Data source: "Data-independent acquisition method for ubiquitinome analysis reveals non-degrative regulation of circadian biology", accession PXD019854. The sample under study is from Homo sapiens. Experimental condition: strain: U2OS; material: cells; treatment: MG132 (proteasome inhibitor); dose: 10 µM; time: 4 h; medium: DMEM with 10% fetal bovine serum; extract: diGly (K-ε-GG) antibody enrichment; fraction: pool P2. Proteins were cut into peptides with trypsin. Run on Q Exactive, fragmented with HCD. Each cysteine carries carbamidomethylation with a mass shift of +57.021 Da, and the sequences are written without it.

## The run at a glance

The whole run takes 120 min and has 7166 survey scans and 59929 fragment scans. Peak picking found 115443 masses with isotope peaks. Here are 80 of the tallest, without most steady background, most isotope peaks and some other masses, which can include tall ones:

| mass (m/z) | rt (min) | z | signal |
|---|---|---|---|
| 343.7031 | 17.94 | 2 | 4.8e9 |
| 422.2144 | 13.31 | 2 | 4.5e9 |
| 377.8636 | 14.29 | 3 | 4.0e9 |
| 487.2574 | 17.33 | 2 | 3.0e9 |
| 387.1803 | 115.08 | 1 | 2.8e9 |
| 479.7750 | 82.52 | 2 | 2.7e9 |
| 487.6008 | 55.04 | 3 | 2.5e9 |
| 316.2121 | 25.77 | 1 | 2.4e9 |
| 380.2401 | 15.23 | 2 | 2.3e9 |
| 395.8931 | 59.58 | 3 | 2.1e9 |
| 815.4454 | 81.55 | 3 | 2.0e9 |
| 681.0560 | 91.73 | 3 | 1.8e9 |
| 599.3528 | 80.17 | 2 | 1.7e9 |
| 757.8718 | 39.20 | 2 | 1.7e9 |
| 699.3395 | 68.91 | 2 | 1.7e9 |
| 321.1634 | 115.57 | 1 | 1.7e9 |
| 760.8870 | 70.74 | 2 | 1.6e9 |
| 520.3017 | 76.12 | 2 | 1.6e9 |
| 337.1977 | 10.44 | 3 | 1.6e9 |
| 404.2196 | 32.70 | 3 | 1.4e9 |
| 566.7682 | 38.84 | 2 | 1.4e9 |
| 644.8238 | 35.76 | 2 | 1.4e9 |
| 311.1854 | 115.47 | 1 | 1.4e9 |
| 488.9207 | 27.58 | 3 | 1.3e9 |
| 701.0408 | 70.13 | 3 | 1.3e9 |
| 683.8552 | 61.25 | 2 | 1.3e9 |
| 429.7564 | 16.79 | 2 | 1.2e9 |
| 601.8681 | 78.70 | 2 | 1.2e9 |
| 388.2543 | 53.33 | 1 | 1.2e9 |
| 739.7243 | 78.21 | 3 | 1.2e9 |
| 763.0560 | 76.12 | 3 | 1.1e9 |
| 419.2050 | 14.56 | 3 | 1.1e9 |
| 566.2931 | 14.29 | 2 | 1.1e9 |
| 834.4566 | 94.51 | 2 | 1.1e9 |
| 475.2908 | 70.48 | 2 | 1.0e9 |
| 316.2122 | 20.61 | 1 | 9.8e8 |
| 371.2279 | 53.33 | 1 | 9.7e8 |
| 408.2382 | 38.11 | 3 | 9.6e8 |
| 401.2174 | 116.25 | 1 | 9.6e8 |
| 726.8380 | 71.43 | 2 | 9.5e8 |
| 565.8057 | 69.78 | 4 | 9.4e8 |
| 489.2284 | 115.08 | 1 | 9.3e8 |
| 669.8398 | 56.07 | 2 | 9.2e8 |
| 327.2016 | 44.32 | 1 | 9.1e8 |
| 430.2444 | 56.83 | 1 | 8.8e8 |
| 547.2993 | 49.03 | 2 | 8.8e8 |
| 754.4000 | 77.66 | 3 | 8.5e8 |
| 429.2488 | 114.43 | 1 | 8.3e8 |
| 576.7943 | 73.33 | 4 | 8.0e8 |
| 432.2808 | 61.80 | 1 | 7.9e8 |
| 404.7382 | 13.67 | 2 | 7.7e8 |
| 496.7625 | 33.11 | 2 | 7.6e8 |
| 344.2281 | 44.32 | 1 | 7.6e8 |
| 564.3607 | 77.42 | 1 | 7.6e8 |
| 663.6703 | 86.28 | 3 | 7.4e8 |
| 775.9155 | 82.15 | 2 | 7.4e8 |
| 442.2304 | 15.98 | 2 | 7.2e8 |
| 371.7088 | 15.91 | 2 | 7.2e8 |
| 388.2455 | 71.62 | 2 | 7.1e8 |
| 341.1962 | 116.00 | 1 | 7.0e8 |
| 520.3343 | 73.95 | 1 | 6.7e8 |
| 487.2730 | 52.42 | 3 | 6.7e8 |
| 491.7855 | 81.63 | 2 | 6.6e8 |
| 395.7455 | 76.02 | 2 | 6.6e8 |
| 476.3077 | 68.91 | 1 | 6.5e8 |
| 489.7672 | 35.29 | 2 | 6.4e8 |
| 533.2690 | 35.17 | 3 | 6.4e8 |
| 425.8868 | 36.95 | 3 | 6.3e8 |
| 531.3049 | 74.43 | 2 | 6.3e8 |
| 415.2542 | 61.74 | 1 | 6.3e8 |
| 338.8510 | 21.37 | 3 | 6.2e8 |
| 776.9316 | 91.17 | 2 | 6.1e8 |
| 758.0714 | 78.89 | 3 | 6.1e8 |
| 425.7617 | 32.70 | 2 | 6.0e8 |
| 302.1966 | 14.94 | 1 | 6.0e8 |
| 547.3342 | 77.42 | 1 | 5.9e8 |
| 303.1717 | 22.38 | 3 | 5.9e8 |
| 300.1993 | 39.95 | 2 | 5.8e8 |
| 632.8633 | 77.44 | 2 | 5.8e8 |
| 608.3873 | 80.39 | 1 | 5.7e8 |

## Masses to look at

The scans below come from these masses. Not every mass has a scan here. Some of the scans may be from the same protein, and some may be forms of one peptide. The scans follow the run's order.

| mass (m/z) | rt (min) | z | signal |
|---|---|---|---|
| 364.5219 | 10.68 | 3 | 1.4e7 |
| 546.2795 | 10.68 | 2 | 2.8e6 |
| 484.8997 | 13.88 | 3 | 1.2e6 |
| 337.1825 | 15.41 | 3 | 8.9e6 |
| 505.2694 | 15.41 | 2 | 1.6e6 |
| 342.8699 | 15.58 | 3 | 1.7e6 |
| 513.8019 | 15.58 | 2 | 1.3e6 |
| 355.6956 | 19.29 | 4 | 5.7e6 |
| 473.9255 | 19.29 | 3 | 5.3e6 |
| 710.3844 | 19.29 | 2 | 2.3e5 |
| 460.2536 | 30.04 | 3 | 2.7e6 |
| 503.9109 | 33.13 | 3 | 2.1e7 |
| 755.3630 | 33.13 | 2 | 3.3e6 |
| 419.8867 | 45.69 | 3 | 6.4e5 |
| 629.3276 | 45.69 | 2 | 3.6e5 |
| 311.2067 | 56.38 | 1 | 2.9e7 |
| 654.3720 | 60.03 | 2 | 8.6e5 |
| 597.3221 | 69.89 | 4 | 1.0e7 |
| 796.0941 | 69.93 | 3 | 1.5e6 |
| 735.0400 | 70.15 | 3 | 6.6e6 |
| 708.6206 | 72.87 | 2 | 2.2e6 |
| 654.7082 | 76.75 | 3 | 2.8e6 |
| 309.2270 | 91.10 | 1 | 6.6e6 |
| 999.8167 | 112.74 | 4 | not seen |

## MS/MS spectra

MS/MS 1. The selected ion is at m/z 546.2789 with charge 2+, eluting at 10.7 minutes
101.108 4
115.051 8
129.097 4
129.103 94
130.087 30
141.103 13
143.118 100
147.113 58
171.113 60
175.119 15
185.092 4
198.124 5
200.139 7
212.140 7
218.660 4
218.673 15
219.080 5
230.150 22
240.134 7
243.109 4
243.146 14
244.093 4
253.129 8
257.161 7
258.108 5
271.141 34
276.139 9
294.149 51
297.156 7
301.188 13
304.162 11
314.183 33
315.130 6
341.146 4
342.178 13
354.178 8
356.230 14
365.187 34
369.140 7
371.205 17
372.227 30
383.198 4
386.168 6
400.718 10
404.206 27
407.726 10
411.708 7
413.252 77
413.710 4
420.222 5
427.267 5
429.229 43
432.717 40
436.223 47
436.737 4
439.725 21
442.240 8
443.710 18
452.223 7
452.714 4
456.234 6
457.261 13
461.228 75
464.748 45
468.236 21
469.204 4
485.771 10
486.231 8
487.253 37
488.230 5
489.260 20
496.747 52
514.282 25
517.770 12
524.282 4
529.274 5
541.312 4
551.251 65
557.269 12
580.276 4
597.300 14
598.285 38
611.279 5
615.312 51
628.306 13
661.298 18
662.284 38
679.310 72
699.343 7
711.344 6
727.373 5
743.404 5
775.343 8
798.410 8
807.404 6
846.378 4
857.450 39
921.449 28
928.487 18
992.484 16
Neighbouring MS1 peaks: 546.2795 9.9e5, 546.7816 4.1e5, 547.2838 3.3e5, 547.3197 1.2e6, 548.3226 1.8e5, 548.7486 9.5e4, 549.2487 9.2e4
Fragment ions: 101.108 [imm. K] | 129.103 [y1-H2O] | 130.087 [y1-NH3] | 143.118 [a2] | 147.113 [y1] | 171.113 [b2] | 219.080 [AM(ox) internal] | 230.150 [y2-CH4SO] | 244.093 [QD internal] | 258.108 [DAA internal] | 276.139 [y2-H2O] | 294.149 [y2] | 301.188 [y3-CH4SO] | 314.183 [AK(gg) internal] | 315.130 [QDA internal] | 365.187 [y3] | 371.205 [K(gg)Q internal] | 372.227 [y4-CH4SO] | 386.168 [QDAA internal] | 413.252 [b3] | 429.229 [y7-CH4SO++] | 436.223 [y4] | 442.240 [AK(gg)Q internal] | 452.223 [y7-H2O++] | 452.714 [y7-NH3++] | 461.228 [y7++] | 464.748 [y8-CH4SO++] | 486.231 [K(gg)QD internal] | 487.253 [y5-CH4SO] | 488.230 [y8-NH3++] | 496.747 [y8++] | 514.282 [p-CH4SO++] | 524.282 [b4-NH3] | 541.312 [b4] | 551.251 [y5] | 557.269 [AK(gg)QD internal] | 615.312 [y6-CH4SO] | 661.298 [y6-H2O] | 662.284 [y6-NH3] | 679.310 [y6] | 727.373 [b6] | 798.410 [b7] | 857.450 [y7-CH4SO] | 921.449 [y7] | 928.487 [y8-CH4SO] | 992.484 [y8]
Best match: VAK(gg)QDAAM(ox)K
ID confidence: 0.99
Lower-ranked matches: none close
Protein: Double-stranded RNA-specific adenosine deaminase (ADAR, P55265)

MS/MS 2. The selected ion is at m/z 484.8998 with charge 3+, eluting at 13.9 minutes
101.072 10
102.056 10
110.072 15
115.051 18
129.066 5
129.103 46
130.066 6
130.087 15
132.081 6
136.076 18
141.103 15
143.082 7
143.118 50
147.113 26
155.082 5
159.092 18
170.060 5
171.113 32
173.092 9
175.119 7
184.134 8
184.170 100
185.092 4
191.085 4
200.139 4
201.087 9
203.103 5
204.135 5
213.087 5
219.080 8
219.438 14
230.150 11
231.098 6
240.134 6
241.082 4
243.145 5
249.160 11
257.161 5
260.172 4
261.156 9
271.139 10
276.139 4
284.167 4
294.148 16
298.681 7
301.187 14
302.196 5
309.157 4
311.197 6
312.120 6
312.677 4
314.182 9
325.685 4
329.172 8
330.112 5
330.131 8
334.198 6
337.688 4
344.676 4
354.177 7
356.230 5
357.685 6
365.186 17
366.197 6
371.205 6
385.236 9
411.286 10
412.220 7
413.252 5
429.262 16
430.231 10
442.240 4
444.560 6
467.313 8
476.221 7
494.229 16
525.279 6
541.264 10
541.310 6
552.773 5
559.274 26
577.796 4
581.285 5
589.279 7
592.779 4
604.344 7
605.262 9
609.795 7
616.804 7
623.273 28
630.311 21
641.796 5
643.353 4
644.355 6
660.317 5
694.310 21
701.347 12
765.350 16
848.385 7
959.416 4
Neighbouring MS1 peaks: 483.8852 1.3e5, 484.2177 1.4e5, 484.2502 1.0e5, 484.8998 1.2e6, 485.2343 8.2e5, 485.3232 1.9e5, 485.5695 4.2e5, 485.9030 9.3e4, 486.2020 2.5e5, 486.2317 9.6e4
Fragment ions: 101.072 [imm. Q] | 102.056 [imm. E] | 129.103 [y1-H2O] | 130.087 [y1-NH3] | 143.118 [a2] | 147.113 [y1] | 171.113 [b2] | 230.150 [y2-CH4SO] | 276.139 [y2-H2O] | 294.148 [y2] | 301.187 [y3-CH4SO] | 312.120 [AEE-H2O internal] | 330.131 [AEE internal] | 344.676 [b5++] | 365.186 [y3] | 413.252 [b3] | 430.231 [y4-CH4SO] | 442.240 [AK(gg)Q internal] | 476.221 [y4-H2O] | 494.229 [y4] | 541.310 [b4] | 559.274 [y5-CH4SO] | 589.279 [AK(gg)QM(ox) internal] | 605.262 [y5-H2O] | 609.795 [y10-CH4SO++] | 623.273 [y5] | 630.311 [y6-CH4SO] | 641.796 [y10++] | 694.310 [y6] | 701.347 [y7-CH4SO] | 765.350 [y7] | 848.385 [y8-CH4SO]
Best match: VAK(gg)QM(ox)AAEEAM(ox)K
ID confidence: 0.99
Lower-ranked matches: none close
Protein: Double-stranded RNA-specific adenosine deaminase (ADAR, P55265)

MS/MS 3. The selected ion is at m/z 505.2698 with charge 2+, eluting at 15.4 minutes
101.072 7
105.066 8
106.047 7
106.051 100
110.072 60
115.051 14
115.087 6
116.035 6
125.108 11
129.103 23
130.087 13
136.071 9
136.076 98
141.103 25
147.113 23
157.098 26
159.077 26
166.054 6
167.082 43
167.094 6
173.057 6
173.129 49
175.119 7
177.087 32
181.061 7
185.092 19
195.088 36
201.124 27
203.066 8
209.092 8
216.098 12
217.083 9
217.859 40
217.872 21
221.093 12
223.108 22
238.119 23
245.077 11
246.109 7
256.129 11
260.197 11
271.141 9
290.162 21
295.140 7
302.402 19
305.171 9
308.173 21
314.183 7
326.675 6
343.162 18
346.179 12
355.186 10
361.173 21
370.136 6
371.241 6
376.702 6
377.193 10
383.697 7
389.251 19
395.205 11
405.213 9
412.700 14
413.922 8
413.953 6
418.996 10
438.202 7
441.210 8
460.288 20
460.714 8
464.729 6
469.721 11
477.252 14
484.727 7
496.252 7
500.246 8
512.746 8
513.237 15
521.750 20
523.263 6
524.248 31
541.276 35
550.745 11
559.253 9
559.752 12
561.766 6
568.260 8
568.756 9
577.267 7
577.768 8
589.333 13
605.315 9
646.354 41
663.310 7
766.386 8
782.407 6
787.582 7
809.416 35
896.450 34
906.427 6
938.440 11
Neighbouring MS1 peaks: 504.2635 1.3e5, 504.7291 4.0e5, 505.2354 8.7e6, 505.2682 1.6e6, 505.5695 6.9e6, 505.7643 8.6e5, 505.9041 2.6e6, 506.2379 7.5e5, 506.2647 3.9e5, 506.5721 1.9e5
Fragment ions: 129.103 [y1-H2O] | 130.087 [y1-NH3] | 136.076 [imm. Y] | 147.113 [y1] | 173.129 [a2] | 201.124 [b2] | 346.179 [b3-H2O] | 371.241 [y2-H2O] | 389.251 [y2] | 405.213 [y6++] | 460.288 [y3] | 500.246 [GEAK(gg) internal] | 589.333 [y4] | 646.354 [y5] | 809.416 [y6] | 896.450 [y7]
Best match: LSYGEAK(gg)K
ID confidence: 0.99
Lower-ranked matches: none close
Protein: Double-stranded RNA-specific adenosine deaminase (ADAR, P55265)

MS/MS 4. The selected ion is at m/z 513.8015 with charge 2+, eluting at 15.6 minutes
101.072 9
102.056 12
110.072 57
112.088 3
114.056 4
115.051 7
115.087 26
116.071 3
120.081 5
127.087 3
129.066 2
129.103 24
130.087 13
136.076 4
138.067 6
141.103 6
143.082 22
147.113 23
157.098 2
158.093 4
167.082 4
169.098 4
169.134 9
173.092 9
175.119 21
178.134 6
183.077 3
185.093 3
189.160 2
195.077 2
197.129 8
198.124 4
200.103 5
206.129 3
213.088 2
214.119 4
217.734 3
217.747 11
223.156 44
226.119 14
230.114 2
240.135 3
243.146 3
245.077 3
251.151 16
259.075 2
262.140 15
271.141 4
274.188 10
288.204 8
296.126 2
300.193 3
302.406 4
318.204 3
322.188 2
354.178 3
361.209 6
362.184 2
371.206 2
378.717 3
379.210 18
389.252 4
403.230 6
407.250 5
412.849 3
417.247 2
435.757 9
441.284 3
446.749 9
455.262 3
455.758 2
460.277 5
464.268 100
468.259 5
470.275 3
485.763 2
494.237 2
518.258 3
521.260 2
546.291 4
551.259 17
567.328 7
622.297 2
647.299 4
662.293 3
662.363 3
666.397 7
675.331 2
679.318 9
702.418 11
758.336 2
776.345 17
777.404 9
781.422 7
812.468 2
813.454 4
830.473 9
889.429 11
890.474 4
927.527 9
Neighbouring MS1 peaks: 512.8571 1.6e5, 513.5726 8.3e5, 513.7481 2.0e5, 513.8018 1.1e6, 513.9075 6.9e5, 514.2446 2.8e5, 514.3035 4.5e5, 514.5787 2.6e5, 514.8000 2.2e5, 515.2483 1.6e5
Fragment ions: 101.072 [imm. Q] | 129.103 [y1-H2O] | 130.087 [y1-NH3] | 147.113 [y1] | 169.134 [a2] | 197.129 [b2] | 262.140 [y2] | 361.209 [y3] | 441.284 [K(gg)VV internal] | 455.262 [y7-H2O++] | 455.758 [y7-NH3++] | 460.277 [y4] | 464.268 [y7++] | 468.259 [PQK(gg) internal] | 470.275 [QK(gg)V internal] | 567.328 [b4] | 666.397 [b5] | 702.418 [y5] | 781.422 [PQK(gg)VVD internal] | 812.468 [y6-H2O] | 813.454 [y6-NH3] | 830.473 [y6] | 927.527 [y7]
Best match: VPQK(gg)VVDK
ID confidence: 0.99
Lower-ranked matches: none close
Protein: (3R)-3-hydroxyacyl-CoA dehydrogenase (HSD17B8, Q92506)

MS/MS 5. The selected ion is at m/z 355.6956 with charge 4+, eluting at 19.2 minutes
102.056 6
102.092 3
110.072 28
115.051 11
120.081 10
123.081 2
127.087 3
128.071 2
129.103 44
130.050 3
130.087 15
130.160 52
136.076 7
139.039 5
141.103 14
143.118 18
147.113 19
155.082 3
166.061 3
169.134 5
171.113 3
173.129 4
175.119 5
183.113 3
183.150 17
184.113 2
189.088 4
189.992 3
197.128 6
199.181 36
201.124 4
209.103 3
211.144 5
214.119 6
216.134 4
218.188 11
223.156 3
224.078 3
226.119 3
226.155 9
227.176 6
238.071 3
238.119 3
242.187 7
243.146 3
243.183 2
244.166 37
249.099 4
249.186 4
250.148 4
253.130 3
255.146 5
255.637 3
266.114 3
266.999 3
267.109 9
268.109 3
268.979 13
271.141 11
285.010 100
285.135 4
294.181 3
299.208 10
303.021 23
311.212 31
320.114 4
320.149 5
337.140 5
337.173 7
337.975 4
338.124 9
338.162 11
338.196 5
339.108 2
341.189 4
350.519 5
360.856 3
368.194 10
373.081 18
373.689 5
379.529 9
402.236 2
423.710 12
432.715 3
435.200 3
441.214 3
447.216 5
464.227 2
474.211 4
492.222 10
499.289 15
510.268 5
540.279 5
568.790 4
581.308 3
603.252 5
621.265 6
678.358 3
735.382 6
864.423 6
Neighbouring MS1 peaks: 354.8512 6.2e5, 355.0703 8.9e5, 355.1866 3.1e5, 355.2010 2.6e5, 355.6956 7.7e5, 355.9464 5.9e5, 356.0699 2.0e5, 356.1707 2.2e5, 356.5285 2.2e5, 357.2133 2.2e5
Fragment ions: 102.056 [imm. E] | 110.072 [imm. H] | 129.103 [y1-H2O] | 130.087 [y1-NH3] | 147.113 [y1] | 199.181 [a2] | 226.119 [GPA internal] | 226.155 [y2-H2O] | 227.176 [b2] | 244.166 [y2] | 255.637 [y4++] | 368.194 [y7++] | 423.710 [y8-H2O++] | 432.715 [y8++] | 435.200 [PAHE internal] | 510.268 [y4] | 581.308 [y5] | 678.358 [y6] | 735.382 [y7] | 864.423 [y8]
Best match: LLSK(gg)EGPAHEPK
ID confidence: 0.99
Lower-ranked matches: none close
Protein: Double-stranded RNA-specific adenosine deaminase (ADAR, P55265)

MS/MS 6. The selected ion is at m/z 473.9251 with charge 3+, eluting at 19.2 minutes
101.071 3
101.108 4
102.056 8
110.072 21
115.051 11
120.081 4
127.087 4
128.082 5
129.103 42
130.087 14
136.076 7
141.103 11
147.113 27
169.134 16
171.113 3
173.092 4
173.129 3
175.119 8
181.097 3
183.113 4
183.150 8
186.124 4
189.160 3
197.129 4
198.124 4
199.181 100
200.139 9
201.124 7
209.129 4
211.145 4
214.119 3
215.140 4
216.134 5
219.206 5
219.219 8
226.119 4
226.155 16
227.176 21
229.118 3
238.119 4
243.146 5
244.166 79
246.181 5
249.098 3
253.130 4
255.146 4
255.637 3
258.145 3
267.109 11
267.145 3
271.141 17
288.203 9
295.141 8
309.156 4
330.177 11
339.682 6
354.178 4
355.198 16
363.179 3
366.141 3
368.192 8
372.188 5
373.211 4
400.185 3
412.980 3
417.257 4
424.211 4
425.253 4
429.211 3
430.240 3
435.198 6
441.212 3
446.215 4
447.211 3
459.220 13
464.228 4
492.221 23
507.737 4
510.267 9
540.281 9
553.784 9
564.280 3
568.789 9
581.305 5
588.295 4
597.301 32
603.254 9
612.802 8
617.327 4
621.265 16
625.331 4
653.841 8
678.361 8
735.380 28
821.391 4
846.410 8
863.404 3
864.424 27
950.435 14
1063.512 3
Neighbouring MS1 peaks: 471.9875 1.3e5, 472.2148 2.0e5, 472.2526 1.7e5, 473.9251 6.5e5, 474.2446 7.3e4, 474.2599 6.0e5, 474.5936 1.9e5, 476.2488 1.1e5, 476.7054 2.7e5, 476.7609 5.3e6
The same neutral mass as scan 5, at another charge and at about the same time. Shared peaks include scan 5's y2, y4, y4++, y5, y6, y7, y7++ and y8.
Fragment ions: 101.108 [imm. K] | 102.056 [imm. E] | 110.072 [imm. H] | 129.103 [y1-H2O] | 130.087 [y1-NH3] | 147.113 [y1] | 173.129 [LS-CO internal] | 183.113 [LS-H2O internal] | 199.181 [a2] | 201.124 [LS internal] | 226.119 [GPA internal] | 226.155 [y2-H2O] | 227.176 [b2] | 244.166 [y2] | 249.098 [HE-H2O internal] | 255.637 [y4++] | 267.109 [HE internal] | 330.177 [SK(gg) internal] | 339.682 [y6++] | 354.178 [K(gg)E-H2O internal] | 355.198 [y3-H2O] | 363.179 [GPAH internal] | 368.192 [y7++] | 372.188 [K(gg)E internal] | 373.211 [y3] | 429.211 [K(gg)EG internal] | 435.198 [PAHE internal] | 441.212 [SK(gg)E-H2O internal] | 459.220 [SK(gg)E internal] | 510.267 [y4] | 553.784 [y9++] | 564.280 [y5-NH3] | 581.305 [y5] | 588.295 [y10-H2O++] | 597.301 [y10++] | 653.841 [y11++] | 678.361 [y6] | 735.380 [y7] | 846.410 [y8-H2O] | 864.424 [y8]
Best match: LLSK(gg)EGPAHEPK
ID confidence: 0.99
Lower-ranked matches: none close
Protein: Double-stranded RNA-specific adenosine deaminase (ADAR, P55265)

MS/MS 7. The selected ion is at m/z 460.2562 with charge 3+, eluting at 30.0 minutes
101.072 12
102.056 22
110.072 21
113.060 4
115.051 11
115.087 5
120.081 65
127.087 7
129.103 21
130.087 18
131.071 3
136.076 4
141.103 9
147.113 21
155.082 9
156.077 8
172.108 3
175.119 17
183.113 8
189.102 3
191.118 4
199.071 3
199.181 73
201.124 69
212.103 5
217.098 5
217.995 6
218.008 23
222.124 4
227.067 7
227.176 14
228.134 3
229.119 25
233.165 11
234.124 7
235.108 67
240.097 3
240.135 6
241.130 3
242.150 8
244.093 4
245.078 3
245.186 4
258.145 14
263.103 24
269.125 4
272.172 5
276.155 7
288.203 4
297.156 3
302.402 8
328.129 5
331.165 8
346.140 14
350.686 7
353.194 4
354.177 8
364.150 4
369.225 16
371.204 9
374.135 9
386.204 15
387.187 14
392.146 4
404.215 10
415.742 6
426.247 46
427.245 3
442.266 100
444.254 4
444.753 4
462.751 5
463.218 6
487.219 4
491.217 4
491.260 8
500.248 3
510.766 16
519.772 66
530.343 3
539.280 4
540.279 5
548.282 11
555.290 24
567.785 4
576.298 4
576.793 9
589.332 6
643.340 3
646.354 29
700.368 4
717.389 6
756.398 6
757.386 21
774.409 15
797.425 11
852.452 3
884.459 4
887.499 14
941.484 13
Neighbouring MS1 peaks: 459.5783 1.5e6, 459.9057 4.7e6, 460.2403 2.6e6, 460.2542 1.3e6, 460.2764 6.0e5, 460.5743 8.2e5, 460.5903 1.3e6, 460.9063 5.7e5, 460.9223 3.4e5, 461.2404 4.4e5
Fragment ions: 102.056 [imm. E] | 175.119 [y1] | 199.181 [a2] | 212.103 [GGP internal] | 227.176 [b2] | 228.134 [LGG internal] | 269.125 [GGPG internal] | 272.172 [y2] | 369.225 [y3] | 426.247 [y4] | 510.766 [y9-H2O++] | 519.772 [y9++] | 539.280 [y10-H2O++] | 548.282 [y10++] | 555.290 [y5] | 567.785 [y11-H2O++] | 576.793 [y11++] | 797.425 [y6] | 884.459 [y7] | 941.484 [y8]
Best match: LLGGPGSK(gg)EGPPR
ID confidence: 0.90
Lower-ranked matches: none close
Protein: (3R)-3-hydroxyacyl-CoA dehydrogenase (HSD17B8, Q92506)

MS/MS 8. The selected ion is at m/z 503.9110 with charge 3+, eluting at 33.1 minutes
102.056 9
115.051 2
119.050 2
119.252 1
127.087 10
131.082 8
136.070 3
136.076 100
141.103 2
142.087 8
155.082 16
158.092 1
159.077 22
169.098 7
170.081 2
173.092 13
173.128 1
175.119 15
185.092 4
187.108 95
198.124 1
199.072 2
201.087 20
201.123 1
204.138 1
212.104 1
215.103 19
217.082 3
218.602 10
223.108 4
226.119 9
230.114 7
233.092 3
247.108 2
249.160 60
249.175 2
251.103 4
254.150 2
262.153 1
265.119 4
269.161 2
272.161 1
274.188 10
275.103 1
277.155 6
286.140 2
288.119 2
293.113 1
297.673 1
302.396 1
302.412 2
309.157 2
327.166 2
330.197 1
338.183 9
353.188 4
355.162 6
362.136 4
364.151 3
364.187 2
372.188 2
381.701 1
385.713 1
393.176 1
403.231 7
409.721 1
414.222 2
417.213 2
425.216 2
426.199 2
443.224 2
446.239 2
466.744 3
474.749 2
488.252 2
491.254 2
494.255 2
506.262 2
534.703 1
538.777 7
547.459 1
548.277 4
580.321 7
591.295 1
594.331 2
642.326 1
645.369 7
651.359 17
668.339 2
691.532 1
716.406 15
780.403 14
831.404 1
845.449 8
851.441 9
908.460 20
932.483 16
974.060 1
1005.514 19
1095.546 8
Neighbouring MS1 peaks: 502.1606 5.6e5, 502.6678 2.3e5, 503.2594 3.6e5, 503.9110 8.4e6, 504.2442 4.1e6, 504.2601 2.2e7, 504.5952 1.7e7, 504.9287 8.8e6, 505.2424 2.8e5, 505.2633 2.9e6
Fragment ions: 102.056 [imm. E] | 136.076 [imm. Y] | 158.092 [y1-NH3] | 173.092 [AE-CO internal] | 175.119 [y1] | 187.108 [a2] | 199.072 [SE-H2O internal] | 201.087 [AE internal] | 215.103 [b2] | 217.082 [SE internal] | 223.108 [YS-CO internal] | 233.092 [YS-H2O internal] | 251.103 [YS internal] | 265.119 [EY-CO internal] | 274.188 [y2] | 275.103 [EY-H2O internal] | 286.140 [b3] | 288.119 [SEA internal] | 293.113 [EY internal] | 364.151 [AEY internal] | 372.188 [K(gg)E internal] | 403.231 [y3] | 414.222 [y6-H2O++] | 425.216 [EAK(gg)-H2O internal] | 443.224 [EAK(gg) internal] | 466.744 [y7++] | 548.277 [y8++] | 645.369 [y4] | 716.406 [y5] | 845.449 [y6] | 932.483 [y7] | 1095.546 [y8]
Best match: DVAEYSEAK(gg)EVR
ID confidence: 0.99
Lower-ranked matches: none close
Protein: Solute carrier family 26 member 6 (SLC26A6, Q9BXS9)

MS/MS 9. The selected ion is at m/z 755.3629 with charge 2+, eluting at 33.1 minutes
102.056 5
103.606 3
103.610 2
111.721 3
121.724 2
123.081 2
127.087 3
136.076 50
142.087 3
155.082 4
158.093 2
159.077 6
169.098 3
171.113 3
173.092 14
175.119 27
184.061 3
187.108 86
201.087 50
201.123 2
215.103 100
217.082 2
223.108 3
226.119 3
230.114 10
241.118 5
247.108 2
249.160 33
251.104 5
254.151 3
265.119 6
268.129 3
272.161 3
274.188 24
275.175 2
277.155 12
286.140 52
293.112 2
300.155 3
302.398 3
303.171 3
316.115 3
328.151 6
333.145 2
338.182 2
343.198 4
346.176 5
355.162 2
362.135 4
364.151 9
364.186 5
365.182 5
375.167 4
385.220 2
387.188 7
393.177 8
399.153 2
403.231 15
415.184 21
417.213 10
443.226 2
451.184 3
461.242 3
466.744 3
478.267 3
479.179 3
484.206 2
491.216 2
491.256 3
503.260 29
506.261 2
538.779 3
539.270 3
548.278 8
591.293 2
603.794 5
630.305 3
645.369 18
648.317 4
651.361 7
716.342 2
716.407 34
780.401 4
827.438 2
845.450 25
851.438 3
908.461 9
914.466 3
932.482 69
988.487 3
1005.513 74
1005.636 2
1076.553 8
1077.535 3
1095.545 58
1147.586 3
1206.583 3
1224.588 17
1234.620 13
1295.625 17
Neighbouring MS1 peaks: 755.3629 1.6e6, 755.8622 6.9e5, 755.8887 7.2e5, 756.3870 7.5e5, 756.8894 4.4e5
The same neutral mass as scan 8, at another charge and at about the same time. Recurring here: scan 8's y3, y4, y5, y6, y7, y7++, y8 and y8++.
Fragment ions: 102.056 [imm. E] | 136.076 [imm. Y] | 158.093 [y1-NH3] | 171.113 [VA internal] | 173.092 [AE-CO internal] | 175.119 [y1] | 187.108 [a2] | 201.087 [AE internal] | 215.103 [b2] | 217.082 [SE internal] | 223.108 [YS-CO internal] | 251.104 [YS internal] | 265.119 [EY-CO internal] | 268.129 [b3-H2O] | 274.188 [y2] | 286.140 [b3] | 293.112 [EY internal] | 300.155 [VAE internal] | 364.151 [AEY internal] | 385.220 [y3-H2O] | 387.188 [a4] | 403.231 [y3] | 415.184 [b4] | 443.226 [EAK(gg) internal] | 451.184 [AEYS internal] | 466.744 [y7++] | 539.270 [y8-H2O++] | 548.278 [y8++] | 603.794 [y9-H2O++] | 645.369 [y4] | 648.317 [y10++] | 716.407 [y5] | 827.438 [y6-H2O] | 845.450 [y6] | 914.466 [y7-H2O] | 932.482 [y7] | 1077.535 [y8-H2O] | 1095.545 [y8] | 1206.583 [y9-H2O] | 1224.588 [y9] | 1295.625 [y10]
Best match: DVAEYSEAK(gg)EVR
ID confidence: 0.99
Lower-ranked matches: none close
Protein: Solute carrier family 26 member 6 (SLC26A6, Q9BXS9)

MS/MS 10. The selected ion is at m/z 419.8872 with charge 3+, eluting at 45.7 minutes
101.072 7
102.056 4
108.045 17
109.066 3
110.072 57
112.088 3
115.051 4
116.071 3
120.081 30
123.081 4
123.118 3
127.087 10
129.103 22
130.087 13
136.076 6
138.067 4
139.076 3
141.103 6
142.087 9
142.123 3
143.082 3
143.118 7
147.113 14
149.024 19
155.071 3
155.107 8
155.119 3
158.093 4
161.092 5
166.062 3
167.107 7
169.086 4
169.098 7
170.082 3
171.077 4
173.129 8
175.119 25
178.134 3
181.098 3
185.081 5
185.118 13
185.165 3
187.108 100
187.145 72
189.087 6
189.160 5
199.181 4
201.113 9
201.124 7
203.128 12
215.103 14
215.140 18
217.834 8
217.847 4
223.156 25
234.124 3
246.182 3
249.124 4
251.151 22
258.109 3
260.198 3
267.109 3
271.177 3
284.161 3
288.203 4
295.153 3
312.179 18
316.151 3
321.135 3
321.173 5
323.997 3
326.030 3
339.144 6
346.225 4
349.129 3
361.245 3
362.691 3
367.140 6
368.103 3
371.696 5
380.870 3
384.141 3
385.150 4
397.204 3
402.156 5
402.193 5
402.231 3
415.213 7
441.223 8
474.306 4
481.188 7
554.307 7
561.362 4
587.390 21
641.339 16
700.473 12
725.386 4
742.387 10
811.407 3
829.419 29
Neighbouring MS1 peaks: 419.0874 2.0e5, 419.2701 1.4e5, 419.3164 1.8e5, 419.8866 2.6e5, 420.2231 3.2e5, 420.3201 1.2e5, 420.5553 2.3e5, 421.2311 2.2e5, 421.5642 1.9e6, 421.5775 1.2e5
Fragment ions: 102.056 [imm. E] | 110.072 [imm. H] | 112.088 [imm. R-NH3] | 158.093 [y1-NH3] | 175.119 [y1] | 187.108 [a2] | 215.103 [b2] | 295.153 [y2-NH3] | 312.179 [y2] | 316.151 [b3] | 321.173 [y5++] | 362.691 [y6-H2O++] | 371.696 [y6++] | 415.213 [y7++] | 441.223 [y3] | 554.307 [y4] | 641.339 [y5] | 742.387 [y6] | 811.407 [y7-H2O] | 829.419 [y7]
Best match: DVTLSTSLEHR
ID confidence: 0.99
Lower-ranked matches: none close
Protein: Kelch-like protein 42 (KLHL42, Q9P2K6)

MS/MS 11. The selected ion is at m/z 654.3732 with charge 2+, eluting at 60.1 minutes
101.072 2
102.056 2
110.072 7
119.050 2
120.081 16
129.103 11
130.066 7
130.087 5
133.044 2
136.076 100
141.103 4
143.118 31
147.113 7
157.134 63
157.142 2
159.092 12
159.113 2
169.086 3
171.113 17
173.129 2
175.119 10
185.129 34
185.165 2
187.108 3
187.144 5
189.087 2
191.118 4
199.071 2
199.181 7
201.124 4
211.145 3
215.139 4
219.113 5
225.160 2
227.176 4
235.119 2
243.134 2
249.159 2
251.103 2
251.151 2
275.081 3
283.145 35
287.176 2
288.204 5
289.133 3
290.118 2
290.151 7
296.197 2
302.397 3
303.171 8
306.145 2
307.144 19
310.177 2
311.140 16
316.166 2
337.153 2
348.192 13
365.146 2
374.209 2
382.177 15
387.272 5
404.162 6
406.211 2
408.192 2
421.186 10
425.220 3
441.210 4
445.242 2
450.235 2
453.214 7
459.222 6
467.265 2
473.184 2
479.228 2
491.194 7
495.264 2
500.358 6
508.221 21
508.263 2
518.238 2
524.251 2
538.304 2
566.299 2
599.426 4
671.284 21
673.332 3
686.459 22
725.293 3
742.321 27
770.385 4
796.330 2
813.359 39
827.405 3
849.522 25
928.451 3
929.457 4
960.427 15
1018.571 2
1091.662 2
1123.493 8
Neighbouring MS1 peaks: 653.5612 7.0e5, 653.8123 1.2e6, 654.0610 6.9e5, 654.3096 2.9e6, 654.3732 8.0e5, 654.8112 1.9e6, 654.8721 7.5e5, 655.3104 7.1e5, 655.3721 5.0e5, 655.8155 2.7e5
Fragment ions: 136.076 [imm. Y] | 175.119 [y1] | 189.087 [a2] | 199.071 [b2-H2O] | 288.204 [y2] | 387.272 [y3] | 441.210 [b3-H2O] | 459.222 [b3] | 500.358 [y4] | 599.426 [y5] | 686.459 [y6] | 849.522 [y7] | 1091.662 [y8]
Best match: DTK(gg)YSVIVIR
ID confidence: 0.99
Lower-ranked matches: none close
Protein: Nuclear envelope integral membrane protein 1 (NEMP1, O14524)
Likely also present: AIYFAAYSNCK/2 at m/z 654.31, with 147.113 [y1] | 185.129 [b2] | 307.144 [y2] | 348.192 [b3] | 421.186 [y3] | 495.264 [b4] | 508.221 [y4] | 566.299 [b5] | 671.284 [y5] | 742.321 [y6] | 813.359 [y7] | 960.427 [y8] | 1123.493 [y9]

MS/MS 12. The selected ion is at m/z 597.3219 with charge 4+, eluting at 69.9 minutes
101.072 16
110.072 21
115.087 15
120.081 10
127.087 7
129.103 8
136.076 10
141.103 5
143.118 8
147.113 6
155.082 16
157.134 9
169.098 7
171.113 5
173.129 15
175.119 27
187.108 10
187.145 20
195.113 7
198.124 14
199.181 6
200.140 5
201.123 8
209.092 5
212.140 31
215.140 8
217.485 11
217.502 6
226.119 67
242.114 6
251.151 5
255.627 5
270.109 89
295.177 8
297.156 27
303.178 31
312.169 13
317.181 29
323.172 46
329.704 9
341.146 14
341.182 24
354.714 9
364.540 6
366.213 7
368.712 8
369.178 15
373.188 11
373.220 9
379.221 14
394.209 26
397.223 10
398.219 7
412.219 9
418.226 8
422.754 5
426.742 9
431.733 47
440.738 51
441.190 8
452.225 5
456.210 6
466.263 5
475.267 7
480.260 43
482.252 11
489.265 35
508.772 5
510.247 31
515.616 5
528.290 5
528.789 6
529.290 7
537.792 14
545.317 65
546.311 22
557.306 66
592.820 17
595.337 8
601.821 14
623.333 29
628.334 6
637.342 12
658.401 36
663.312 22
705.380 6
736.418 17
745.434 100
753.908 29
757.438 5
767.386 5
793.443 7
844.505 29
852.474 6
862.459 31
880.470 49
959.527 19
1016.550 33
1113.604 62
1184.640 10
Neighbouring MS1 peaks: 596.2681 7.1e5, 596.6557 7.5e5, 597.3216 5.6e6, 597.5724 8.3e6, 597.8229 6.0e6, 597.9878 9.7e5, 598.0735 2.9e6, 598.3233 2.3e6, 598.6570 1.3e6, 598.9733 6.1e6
Fragment ions: 101.072 [imm. Q] | 110.072 [imm. H] | 120.081 [imm. F] | 127.087 [PG-CO internal] | 141.103 [AP-CO internal] | 143.118 [LG-CO internal] | 155.082 [PG internal] | 169.098 [AP internal] | 171.113 [LG internal] | 173.129 [SL-CO internal] | 175.119 [y1] | 187.108 [VS internal] | 195.113 [PP internal] | 198.124 [a2] | 201.123 [SL internal] | 209.092 [b2-NH3] | 226.119 [b2] | 242.114 [GSP internal] | 251.151 [HL internal] | 255.627 [b4++] | 270.109 [PGD internal] | 297.156 [PQA internal] | 303.178 [y2] | 312.169 [b5++] | 323.172 [PPQ internal] | 329.704 [y4++] | 341.146 [APGD internal] | 368.712 [b6++] | 369.178 [PGDV internal] | 373.188 [b3] | 373.220 [y5++] | 394.209 [PPQA internal] | 397.223 [b7++] | 398.219 [FHL internal] | 422.754 [y6++] | 431.733 [b8-H2O++] | 440.738 [b8++] | 456.210 [PGDVS internal] | 482.252 [a4] | 489.265 [b9++] | 510.247 [b4] | 528.290 [y3-NH3] | 528.789 [b10-H2O++] | 529.290 [b10-H2O++ 13C] | 537.792 [b10++] | 545.317 [y3] | 557.306 [y9++] | 592.820 [y10++] | 595.337 [a5] | 601.821 [b11++] | 623.333 [b5] | 628.334 [b12-H2O++] | 637.342 [b12++] | 658.401 [y4] | 705.380 [y12++] | 736.418 [b6] | 745.434 [y5] | 753.908 [y13++] | 793.443 [b7] | 844.505 [y6] | 852.474 [a8] | 862.459 [b8-H2O] | 880.470 [b8] | 959.527 [y7] | 1016.550 [y8] | 1113.604 [y9] | 1184.640 [y10]
Best match: PQFHLLGSPPQAPGDVSLK(gg)QR
ID confidence: 0.99
Lower-ranked matches: none close
Protein: Kelch-like protein 42 (KLHL42, Q9P2K6)

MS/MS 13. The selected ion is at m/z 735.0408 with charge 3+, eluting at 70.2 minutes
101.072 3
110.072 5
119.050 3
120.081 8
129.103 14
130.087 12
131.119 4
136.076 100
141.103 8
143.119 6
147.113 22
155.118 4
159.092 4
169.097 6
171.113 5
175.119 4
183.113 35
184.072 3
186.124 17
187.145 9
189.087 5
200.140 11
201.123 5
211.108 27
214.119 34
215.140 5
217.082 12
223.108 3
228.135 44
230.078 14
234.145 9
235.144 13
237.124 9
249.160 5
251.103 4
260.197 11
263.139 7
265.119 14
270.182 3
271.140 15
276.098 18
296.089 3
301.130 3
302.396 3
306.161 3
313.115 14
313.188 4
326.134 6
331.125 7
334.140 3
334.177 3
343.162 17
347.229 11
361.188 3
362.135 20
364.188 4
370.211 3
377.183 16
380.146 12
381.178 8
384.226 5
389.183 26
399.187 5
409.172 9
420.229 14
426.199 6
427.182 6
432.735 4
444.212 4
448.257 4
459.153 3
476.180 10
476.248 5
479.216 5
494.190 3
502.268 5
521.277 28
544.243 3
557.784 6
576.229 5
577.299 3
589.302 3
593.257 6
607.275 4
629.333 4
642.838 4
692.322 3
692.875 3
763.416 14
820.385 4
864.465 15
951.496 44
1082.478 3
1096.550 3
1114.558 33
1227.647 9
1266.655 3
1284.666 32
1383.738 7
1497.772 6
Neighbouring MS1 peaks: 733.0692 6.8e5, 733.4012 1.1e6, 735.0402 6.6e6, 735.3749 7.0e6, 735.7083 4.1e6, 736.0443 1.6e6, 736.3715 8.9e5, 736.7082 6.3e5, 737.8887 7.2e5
Fragment ions: 129.103 [y1-H2O] | 130.087 [y1-NH3] | 136.076 [imm. Y] | 143.119 [GL-CO internal] | 147.113 [y1] | 171.113 [GL internal] | 186.124 [VN-CO internal] | 189.087 [ST internal] | 200.140 [a2] | 211.108 [b2-NH3] | 214.119 [VN internal] | 217.082 [DT internal] | 223.108 [YS-CO internal] | 228.135 [b2] | 230.078 [ND internal] | 235.144 [YV-CO internal] | 237.124 [TY-CO internal] | 251.103 [YS internal] | 260.197 [y2] | 263.139 [YV internal] | 265.119 [TY internal] | 270.182 [VGL internal] | 271.140 [NVG internal] | 313.115 [NDT-H2O internal] | 313.188 [VNV internal] | 326.134 [b3-NH3] | 331.125 [NDT internal] | 334.177 [GLY internal] | 343.162 [b3] | 362.135 [DTY-H2O internal] | 364.188 [TYV internal] | 370.211 [VNVG internal] | 377.183 [YVN internal] | 380.146 [DTY internal] | 384.226 [NVGL internal] | 420.229 [y3] | 426.199 [b4-H2O] | 427.182 [b4-NH3] | 432.735 [y6++] | 444.212 [b4] | 476.248 [y7++] | 479.216 [DTYV internal] | 494.190 [NDTY internal] | 521.277 [y4] | 557.784 [y8++] | 607.275 [b5] | 642.838 [y10++] | 763.416 [y5] | 820.385 [b7] | 864.465 [y6] | 951.496 [y7] | 1096.550 [y8-H2O] | 1114.558 [y8] | 1227.647 [y9] | 1266.655 [y10-H2O] | 1284.666 [y10] | 1383.738 [y11] | 1497.772 [y12]
Best match: LNDTYVNVGLYSTK(gg)TCLK
ID confidence: 0.99
Lower-ranked matches: none close
Protein: Nuclear envelope integral membrane protein 1 (NEMP1, O14524)

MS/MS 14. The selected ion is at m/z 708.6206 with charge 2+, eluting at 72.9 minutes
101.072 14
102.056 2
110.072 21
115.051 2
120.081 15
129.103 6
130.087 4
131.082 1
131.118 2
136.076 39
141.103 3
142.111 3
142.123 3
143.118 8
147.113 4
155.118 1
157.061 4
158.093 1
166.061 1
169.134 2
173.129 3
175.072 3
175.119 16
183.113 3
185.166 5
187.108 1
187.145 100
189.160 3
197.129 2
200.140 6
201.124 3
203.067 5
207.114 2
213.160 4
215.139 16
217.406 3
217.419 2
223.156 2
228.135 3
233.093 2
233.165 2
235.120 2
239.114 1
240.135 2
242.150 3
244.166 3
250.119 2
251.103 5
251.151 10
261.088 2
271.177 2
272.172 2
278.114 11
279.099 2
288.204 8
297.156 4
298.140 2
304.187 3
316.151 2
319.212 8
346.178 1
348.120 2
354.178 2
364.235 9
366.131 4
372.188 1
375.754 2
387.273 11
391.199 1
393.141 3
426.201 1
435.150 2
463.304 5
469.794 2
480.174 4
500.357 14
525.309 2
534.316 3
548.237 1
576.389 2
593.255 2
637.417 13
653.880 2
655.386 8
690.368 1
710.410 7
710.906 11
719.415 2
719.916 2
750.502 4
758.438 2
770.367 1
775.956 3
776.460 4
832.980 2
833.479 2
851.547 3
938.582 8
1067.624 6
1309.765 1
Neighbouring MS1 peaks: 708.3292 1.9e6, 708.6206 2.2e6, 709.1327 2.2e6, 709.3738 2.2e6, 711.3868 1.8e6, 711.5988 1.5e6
Fragment ions: none
Best match: no confident match

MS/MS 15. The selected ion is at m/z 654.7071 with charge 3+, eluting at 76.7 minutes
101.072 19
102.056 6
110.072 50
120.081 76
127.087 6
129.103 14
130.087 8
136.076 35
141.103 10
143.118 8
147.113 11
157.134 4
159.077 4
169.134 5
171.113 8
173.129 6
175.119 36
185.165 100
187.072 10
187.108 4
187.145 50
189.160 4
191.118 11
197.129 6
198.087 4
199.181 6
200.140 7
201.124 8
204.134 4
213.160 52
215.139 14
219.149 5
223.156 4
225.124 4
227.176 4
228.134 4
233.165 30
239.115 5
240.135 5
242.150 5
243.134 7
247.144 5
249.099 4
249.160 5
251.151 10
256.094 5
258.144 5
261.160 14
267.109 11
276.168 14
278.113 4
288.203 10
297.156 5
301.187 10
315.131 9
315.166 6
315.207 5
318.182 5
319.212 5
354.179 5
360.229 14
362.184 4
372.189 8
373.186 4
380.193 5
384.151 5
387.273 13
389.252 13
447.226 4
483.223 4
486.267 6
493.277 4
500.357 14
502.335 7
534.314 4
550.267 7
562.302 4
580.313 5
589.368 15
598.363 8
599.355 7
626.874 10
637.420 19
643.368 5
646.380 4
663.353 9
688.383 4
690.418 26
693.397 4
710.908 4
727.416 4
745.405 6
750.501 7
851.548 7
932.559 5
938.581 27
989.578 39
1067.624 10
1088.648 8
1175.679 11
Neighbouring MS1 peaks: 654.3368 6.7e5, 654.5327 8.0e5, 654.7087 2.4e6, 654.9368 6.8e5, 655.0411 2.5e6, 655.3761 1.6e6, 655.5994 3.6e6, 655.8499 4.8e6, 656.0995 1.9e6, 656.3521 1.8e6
Fragment ions: 101.072 [imm. Q] | 102.056 [imm. E] | 120.081 [imm. F] | 175.119 [y1] | 185.165 [a2] | 213.160 [b2] | 276.168 [y2] | 297.156 [QSV-H2O internal] | 315.131 [GEQ internal] | 315.166 [QSV internal] | 318.182 [FLG internal] | 360.229 [b3] | 372.189 [QSVG internal] | 389.252 [y3] | 447.226 [FLGE internal] | 486.267 [SVGK(gg) internal] | 502.335 [y4] | 589.368 [y5] | 643.368 [y11-H2O++] | 690.418 [y6] | 745.405 [y13++] | 932.559 [y7] | 989.578 [y8] | 1088.648 [y9] | 1175.679 [y10]
Best match: LVFLGEQSVGK(gg)TSLITR
ID confidence: 0.99
Lower-ranked matches: none close
Protein: Ras-related protein Rab-6B (RAB6B, Q9NRW1) (or a close relative)

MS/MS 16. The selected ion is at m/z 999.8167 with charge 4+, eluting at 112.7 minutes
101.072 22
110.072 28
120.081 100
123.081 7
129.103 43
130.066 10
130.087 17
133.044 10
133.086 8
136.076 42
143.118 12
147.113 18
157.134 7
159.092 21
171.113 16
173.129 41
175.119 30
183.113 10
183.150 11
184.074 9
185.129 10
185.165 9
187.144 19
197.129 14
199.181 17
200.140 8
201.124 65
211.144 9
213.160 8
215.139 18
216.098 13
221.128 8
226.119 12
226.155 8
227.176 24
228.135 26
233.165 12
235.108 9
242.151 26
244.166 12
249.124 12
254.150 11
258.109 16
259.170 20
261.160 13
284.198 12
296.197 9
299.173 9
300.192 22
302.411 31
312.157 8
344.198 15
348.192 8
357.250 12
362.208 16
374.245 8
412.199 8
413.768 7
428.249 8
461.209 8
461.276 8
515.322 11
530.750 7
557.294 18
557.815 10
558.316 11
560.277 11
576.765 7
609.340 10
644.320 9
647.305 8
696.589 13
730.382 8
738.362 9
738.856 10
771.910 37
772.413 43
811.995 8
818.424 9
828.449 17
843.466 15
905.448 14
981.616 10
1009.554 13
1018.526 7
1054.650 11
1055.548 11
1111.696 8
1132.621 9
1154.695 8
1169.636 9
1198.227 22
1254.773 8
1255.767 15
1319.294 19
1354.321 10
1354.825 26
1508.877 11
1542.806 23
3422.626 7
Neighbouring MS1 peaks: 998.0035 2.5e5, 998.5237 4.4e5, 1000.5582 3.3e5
Fragment ions: 101.072 [imm. Q] | 110.072 [imm. H] | 120.081 [imm. F] | 129.103 [y1-H2O] | 130.087 [y1-NH3] | 147.113 [y1] | 173.129 [a2] | 183.113 [b2-H2O] | 201.124 [b2] | 216.098 [TGG internal] | 226.155 [y2-H2O] | 228.135 [VAG internal] | 242.151 [GAI internal] | 244.166 [y2] | 299.173 [QVA internal] | 300.192 [b3] | 348.192 [SLF internal] | 357.250 [y3] | 374.245 [LFI internal] | 428.249 [b4] | 461.276 [SLFI internal] | 557.294 [b5] | 609.340 [y5] | 644.320 [b6] | 1054.650 [y18++] | 1055.548 [y9] | 1154.695 [y20++] | 1198.227 [y21++] | 1254.773 [y22++] | 1354.321 [y25++] | 1354.825 [y25++ 13C] | 1508.877 [y13]
Best match: SLVQESTGGNSQVAGAISSLFILLIIVKLGELFHDLPK as its M+2 isotope
ID confidence: 0.90
Lower-ranked matches: none close
Protein: Solute carrier family 26 member 6 (SLC26A6, Q9BXS9)

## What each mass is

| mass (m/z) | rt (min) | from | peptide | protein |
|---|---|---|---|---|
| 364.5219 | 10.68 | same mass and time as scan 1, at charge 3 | VAK(gg)QDAAM(ox)K | ADAR |
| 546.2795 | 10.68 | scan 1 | VAK(gg)QDAAM(ox)K | ADAR |
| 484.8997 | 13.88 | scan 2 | VAK(gg)QM(ox)AAEEAM(ox)K | ADAR |
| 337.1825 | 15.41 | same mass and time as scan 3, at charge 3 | LSYGEAK(gg)K | ADAR |
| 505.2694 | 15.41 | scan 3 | LSYGEAK(gg)K | ADAR |
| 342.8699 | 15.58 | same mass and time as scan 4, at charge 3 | VPQK(gg)VVDK | HSD17B8 |
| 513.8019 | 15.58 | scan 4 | VPQK(gg)VVDK | HSD17B8 |
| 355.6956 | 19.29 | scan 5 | LLSK(gg)EGPAHEPK | ADAR |
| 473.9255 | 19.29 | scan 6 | LLSK(gg)EGPAHEPK | ADAR |
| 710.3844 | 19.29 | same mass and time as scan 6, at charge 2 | LLSK(gg)EGPAHEPK | ADAR |
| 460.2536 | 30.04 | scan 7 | LLGGPGSK(gg)EGPPR | HSD17B8 |
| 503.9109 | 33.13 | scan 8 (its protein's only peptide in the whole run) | DVAEYSEAK(gg)EVR | SLC26A6 (rests on one peptide) |
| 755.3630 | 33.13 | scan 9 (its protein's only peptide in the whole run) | DVAEYSEAK(gg)EVR | SLC26A6 (rests on one peptide) |
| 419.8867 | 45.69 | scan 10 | DVTLSTSLEHR | KLHL42 |
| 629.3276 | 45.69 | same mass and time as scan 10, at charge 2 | DVTLSTSLEHR | KLHL42 |
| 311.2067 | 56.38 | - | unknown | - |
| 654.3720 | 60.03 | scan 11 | DTK(gg)YSVIVIR | NEMP1 |
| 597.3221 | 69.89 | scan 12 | PQFHLLGSPPQAPGDVSLK(gg)QR | KLHL42 |
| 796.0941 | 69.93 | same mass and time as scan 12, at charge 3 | PQFHLLGSPPQAPGDVSLK(gg)QR | KLHL42 |
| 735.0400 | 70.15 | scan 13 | LNDTYVNVGLYSTK(gg)TCLK | NEMP1 |
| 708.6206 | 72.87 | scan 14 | unknown | - |
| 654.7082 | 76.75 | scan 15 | LVFLGEQSVGK(gg)TSLITR | RAB6B (or a close relative) |
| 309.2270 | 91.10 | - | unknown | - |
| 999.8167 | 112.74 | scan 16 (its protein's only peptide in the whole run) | SLVQESTGGNSQVAGAISSLFILLIIVKLGELFHDLPK as its M+2 isotope | SLC26A6 (rests on one peptide) |

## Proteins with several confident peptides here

- Scans 1, 2, 3, 5 and 6: 4 peptides of Double-stranded RNA-specific adenosine deaminase (ADAR, P55265). These scans cover residues 556-564, 634-645, 667-678 and 1180-1187 of its 1226 residues.
- Scans 4 and 7: 2 peptides of (3R)-3-hydroxyacyl-CoA dehydrogenase (HSD17B8, Q92506). These scans cover residues 54-66 and 210-217 of its 261 residues.
- Scans 8, 9 and 16: 2 peptides of Solute carrier family 26 member 6 (SLC26A6, Q9BXS9). These scans cover residues 405-442 and 527-538 of its 759 residues.
- Scans 10 and 12: 2 peptides of Kelch-like protein 42 (KLHL42, Q9P2K6). These scans cover residues 164-184 and 457-467 of its 505 residues.
- Scans 11 and 13: 2 peptides of Nuclear envelope integral membrane protein 1 (NEMP1, O14524). These scans cover residues 124-141 and 148-157 of its 444 residues.